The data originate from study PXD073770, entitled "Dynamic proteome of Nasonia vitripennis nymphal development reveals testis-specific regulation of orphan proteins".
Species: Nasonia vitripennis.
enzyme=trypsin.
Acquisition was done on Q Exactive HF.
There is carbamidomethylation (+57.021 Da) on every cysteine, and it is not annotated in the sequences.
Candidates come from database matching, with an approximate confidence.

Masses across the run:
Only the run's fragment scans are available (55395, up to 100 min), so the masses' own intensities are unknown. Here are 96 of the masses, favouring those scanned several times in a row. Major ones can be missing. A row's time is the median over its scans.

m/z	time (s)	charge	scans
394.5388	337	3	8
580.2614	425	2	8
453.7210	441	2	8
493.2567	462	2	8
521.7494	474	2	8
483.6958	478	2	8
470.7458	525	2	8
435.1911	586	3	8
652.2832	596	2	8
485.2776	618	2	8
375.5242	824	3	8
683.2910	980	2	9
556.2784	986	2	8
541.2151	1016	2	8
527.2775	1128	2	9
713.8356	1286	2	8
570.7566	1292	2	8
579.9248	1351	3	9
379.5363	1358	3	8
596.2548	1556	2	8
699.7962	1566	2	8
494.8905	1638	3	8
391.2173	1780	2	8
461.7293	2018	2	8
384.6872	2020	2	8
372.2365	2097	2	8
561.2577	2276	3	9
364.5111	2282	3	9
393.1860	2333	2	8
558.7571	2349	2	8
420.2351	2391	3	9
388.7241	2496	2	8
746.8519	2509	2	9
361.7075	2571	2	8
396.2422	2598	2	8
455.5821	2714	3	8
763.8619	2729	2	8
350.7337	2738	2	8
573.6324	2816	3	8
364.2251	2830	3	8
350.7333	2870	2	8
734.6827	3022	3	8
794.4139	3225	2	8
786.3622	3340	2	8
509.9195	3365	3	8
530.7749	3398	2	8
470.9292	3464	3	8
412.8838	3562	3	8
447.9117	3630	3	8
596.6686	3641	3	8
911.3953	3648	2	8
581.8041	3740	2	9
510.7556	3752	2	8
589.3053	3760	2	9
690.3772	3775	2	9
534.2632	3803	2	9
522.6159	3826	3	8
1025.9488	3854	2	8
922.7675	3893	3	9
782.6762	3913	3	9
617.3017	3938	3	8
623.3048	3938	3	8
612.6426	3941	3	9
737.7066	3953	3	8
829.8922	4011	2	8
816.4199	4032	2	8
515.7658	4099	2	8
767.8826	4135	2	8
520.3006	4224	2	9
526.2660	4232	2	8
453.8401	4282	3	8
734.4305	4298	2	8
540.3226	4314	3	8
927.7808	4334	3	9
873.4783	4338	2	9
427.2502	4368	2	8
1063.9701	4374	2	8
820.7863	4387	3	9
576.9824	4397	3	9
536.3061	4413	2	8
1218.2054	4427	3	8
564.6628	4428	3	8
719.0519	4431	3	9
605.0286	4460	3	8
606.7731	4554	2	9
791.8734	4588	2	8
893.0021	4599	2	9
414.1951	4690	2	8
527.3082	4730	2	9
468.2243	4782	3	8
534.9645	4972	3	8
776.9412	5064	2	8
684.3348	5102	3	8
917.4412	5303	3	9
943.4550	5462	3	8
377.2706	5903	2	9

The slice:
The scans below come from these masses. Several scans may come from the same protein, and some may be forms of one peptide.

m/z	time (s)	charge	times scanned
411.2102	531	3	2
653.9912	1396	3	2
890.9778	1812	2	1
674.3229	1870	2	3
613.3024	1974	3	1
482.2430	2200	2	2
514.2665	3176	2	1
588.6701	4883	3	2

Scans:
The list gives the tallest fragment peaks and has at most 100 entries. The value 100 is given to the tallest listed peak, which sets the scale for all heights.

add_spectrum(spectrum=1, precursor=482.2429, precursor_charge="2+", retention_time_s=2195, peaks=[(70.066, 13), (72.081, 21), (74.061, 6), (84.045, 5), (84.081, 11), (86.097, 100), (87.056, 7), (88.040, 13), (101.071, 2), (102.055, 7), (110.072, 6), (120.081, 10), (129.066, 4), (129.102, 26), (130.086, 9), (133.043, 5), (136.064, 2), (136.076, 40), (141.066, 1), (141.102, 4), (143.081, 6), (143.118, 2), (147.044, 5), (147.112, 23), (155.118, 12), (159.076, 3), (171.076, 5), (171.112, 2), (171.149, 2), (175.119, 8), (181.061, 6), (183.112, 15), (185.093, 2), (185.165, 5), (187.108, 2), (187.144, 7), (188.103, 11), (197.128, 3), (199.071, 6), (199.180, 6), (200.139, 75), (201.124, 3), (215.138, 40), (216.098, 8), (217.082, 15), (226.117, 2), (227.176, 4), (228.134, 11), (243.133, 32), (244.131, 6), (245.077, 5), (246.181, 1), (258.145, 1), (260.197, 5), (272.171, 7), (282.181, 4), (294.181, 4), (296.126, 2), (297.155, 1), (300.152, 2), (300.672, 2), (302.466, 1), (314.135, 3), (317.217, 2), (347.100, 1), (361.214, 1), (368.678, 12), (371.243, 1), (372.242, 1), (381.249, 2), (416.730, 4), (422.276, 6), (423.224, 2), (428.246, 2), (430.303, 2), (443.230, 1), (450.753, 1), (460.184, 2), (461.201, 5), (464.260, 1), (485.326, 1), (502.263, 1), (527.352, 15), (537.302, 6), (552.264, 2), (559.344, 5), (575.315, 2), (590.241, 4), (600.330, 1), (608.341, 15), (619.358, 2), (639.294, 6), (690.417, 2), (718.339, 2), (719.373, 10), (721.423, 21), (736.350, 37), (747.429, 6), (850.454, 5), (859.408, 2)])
Top hit: NLPSEFEK - 99%
Source protein: Density-regulated protein (A0A7M6URA9)
Fragment matches:
70.066: immonium P
84.045: immonium E-H2O
84.081: immonium K-NH3
86.097: immonium L/I
87.056: a1
102.055: immonium E
120.081: immonium F
129.102: y1-H2O
130.086: y1-NH3
147.112: y1
200.139: a2
228.134: b2
258.145: y2-H2O
296.126: int. PSE-H2O
314.135: int. PSE
368.678: y6++
423.224: y3
461.201: int. PSEF
552.264: y4
590.241: int. PSEFE
639.294: y5
718.339: y6-H2O
736.350: y6
Probable second peptide in the scan: NTGYPLAVK (2+, m/z 481.77): b2 216.098, y2 246.181, y3 317.217, y4 430.303, y5 527.352, y6 690.417

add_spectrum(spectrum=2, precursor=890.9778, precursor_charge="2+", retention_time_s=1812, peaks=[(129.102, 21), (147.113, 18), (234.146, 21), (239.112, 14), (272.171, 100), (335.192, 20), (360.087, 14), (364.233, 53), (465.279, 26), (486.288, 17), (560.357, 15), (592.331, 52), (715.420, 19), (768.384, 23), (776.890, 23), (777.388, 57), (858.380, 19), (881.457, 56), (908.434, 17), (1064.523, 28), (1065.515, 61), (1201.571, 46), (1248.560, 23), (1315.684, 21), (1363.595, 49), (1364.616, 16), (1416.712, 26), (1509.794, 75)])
Top hit: no reliable match
Part of the spectrum fits: LLHTLHGVNSDSGLTSK (2+, m/z 889.97): y1 147.113, y2 234.146, y3 335.192, b3 364.233, b4 465.279, y6 592.331, y9 908.434, y11 1064.523

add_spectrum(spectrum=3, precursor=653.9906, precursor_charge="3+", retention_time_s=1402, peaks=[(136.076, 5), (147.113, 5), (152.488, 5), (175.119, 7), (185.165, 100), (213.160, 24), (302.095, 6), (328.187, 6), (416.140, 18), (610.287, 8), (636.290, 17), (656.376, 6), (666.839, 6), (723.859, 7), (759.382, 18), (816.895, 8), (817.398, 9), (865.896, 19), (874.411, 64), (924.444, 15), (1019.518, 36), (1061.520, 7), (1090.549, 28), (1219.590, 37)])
Top hit: LVDDANIEAGGTEDEKKR - 99%
Source protein: Density-regulated protein (A0A7M6URA9)
Fragment matches:
175.119: y1
185.165: a2
213.160: b2
328.187: b3
416.140: int. DDAN
610.287: b6-H2O
666.839: y12++
723.859: y13++
759.382: y14++
816.895: y15++
817.398: y15++ M+1
865.896: y16-NH3++
874.411: y16++
1019.518: y9
1090.549: y10
1219.590: y11

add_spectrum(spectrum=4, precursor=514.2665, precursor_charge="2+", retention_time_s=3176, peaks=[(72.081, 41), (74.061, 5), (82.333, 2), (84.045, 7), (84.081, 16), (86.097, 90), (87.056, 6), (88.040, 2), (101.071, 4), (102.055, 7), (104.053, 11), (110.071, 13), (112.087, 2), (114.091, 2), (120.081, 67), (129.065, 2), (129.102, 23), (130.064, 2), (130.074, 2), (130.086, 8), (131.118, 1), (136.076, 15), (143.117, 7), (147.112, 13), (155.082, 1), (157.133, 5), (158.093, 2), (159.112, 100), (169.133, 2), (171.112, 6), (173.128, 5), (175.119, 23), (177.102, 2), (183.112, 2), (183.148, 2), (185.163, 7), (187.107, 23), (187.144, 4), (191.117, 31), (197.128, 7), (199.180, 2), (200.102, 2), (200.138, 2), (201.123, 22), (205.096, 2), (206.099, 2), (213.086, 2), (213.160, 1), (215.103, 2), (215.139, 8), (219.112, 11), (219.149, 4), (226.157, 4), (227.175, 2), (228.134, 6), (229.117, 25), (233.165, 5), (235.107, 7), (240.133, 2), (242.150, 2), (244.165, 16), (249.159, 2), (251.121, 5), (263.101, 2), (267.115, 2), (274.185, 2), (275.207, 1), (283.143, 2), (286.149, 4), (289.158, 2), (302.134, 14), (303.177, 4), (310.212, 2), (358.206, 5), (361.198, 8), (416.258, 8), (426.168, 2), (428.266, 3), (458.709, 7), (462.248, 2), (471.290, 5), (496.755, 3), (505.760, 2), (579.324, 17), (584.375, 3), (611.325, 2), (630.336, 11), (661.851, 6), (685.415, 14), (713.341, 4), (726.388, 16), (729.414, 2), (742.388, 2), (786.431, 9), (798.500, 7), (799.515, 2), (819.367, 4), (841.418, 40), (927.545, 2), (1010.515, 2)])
Top hit: SVDFYLQR - 99%
Source protein: Uncharacterized protein (A0A7M7PWV4)
Fragment matches:
72.081: immonium V
84.045: immonium Q-NH3
86.097: immonium L/I
88.040: immonium D
101.071: immonium Q
112.087: immonium R-NH3
120.081: immonium F
136.076: immonium Y
158.093: y1-NH3
159.112: a2
175.119: y1
187.107: b2
215.103: int. VD
235.107: int. DF-CO
242.150: int. LQ
263.101: int. DF
286.149: y2-NH3
302.134: b3
303.177: y2
416.258: y3
426.168: int. DFY
579.324: y4
726.388: y5
841.418: y6
Probable second peptide in the scan: VEITIINPK (2+, m/z 513.81): y1 147.112, b2 229.117, y2 244.165, y3 358.206, y4 471.290, y5 584.375, y8 927.545

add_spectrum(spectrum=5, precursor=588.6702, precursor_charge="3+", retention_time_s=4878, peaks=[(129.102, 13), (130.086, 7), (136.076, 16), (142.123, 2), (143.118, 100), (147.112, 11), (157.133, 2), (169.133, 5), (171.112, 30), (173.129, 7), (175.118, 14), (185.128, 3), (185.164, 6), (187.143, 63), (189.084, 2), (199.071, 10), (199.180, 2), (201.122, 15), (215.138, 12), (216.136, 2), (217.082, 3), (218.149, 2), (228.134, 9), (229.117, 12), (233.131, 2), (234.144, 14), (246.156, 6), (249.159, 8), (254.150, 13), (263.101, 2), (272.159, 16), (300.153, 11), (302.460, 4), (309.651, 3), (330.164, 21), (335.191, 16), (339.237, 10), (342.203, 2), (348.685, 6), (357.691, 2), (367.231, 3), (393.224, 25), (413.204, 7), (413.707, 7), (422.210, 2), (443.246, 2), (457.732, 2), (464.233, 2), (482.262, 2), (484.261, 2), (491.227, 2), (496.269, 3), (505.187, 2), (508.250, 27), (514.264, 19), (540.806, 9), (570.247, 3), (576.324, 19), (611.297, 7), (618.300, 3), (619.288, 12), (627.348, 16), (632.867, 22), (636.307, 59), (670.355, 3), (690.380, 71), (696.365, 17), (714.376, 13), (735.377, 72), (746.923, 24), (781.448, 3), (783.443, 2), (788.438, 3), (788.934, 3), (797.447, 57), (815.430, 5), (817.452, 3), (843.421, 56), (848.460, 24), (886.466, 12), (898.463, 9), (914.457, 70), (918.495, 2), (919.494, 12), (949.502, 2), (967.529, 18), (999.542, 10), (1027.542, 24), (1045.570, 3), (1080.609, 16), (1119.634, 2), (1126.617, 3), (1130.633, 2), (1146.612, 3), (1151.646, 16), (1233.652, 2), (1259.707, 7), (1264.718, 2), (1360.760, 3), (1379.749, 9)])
Top hit: unassigned
Part of the spectrum fits: RLEDLSEAIVQDFAR (3+, m/z 587.98): y1 175.118, y2 246.156, y3 393.224, y4 508.250, b4 514.264, b5 627.348, y5 636.307, b6 714.376, y6 735.377, b7 843.421, y7 848.460, b8 914.457, y8 919.494, b9 1027.542, b10 1126.617

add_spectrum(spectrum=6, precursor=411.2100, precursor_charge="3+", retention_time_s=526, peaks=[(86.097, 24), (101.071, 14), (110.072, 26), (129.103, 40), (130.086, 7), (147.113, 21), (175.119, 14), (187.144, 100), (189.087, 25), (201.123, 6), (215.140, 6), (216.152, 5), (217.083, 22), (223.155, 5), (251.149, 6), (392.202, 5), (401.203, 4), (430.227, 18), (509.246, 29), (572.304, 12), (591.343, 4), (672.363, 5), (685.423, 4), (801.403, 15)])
Top hit: TISEENKPGEK - 99%
Source protein: Succinate dehydrogenase [ubiquinone] flavoprotein subunit, mitochondrial (100119074, A0A7M6UDF0)
Fragment matches:
86.097: immonium L/I
129.103: y1-H2O
130.086: y1-NH3
147.113: y1
187.144: a2
189.087: int. SE-CO
201.123: int. IS
215.140: b2
217.083: int. SE
392.202: y7-H2O++
401.203: y7++
430.227: y4
509.246: y9++
672.363: y6
801.403: y7

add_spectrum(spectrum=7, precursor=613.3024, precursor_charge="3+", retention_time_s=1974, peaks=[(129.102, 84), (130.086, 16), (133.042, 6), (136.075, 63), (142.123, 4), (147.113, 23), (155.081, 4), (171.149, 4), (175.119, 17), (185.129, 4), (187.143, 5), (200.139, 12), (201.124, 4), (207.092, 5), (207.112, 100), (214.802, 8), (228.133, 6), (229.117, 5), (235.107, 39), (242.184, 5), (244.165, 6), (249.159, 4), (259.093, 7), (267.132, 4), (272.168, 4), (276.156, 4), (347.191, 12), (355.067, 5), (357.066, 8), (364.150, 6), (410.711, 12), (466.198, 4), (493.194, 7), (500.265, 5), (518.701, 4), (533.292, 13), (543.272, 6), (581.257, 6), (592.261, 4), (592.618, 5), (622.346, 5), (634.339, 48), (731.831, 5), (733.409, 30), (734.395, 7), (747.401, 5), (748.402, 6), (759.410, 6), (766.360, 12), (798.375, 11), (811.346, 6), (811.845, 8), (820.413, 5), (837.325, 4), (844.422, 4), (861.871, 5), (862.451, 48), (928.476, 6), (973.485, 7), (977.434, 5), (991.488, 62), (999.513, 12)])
Top hit: no reliable match

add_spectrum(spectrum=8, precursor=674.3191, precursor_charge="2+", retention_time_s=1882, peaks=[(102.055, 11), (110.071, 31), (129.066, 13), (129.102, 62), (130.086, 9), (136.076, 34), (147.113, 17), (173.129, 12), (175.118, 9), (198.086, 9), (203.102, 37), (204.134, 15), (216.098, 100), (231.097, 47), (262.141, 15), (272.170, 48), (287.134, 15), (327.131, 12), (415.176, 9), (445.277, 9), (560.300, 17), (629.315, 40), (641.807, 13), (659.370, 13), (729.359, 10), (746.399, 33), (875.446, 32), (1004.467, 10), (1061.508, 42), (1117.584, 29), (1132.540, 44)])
Top hit: TNAGEESVANLDK - 90%
Source protein: Succinate dehydrogenase [ubiquinone] flavoprotein subunit, mitochondrial (100119074, A0A7M6UDF0)
Fragment matches:
102.055: immonium E
129.066: int. AG
129.102: y1-H2O
130.086: y1-NH3
147.113: y1
198.086: b2-H2O
216.098: b2
262.141: y2
287.134: b3
327.131: b4-NH3
560.300: y5
659.370: y6
746.399: y7
875.446: y8
1061.508: y10
1132.540: y11

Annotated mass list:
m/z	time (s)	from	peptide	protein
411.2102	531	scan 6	TISEENKPGEK	Succinate dehydrogenase [ubiquinone] flavoprotein subunit, mitochondrial (A0A7M6UDF0)
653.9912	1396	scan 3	LVDDANIEAGGTEDEKKR	Density-regulated protein (A0A7M6URA9)
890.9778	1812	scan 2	unassigned	-
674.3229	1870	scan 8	TNAGEESVANLDK	Succinate dehydrogenase [ubiquinone] flavoprotein subunit, mitochondrial (A0A7M6UDF0)
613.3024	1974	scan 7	unassigned	-
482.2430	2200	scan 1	NLPSEFEK	Density-regulated protein (A0A7M6URA9)
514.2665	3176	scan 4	SVDFYLQR	Uncharacterized protein (A0A7M7PWV4)
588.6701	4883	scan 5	unassigned	-

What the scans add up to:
- Scans 1 and 3: 2 peptides of Density-regulated protein (A0A7M6URA9). These scans cover residues 54-61 and 64-81 of its 185 residues.
- Scans 6 and 8: 2 peptides of Succinate dehydrogenase [ubiquinone] flavoprotein subunit, mitochondrial (100119074, A0A7M6UDF0). These scans cover residues 467-477 and 483-495 of its 661 residues.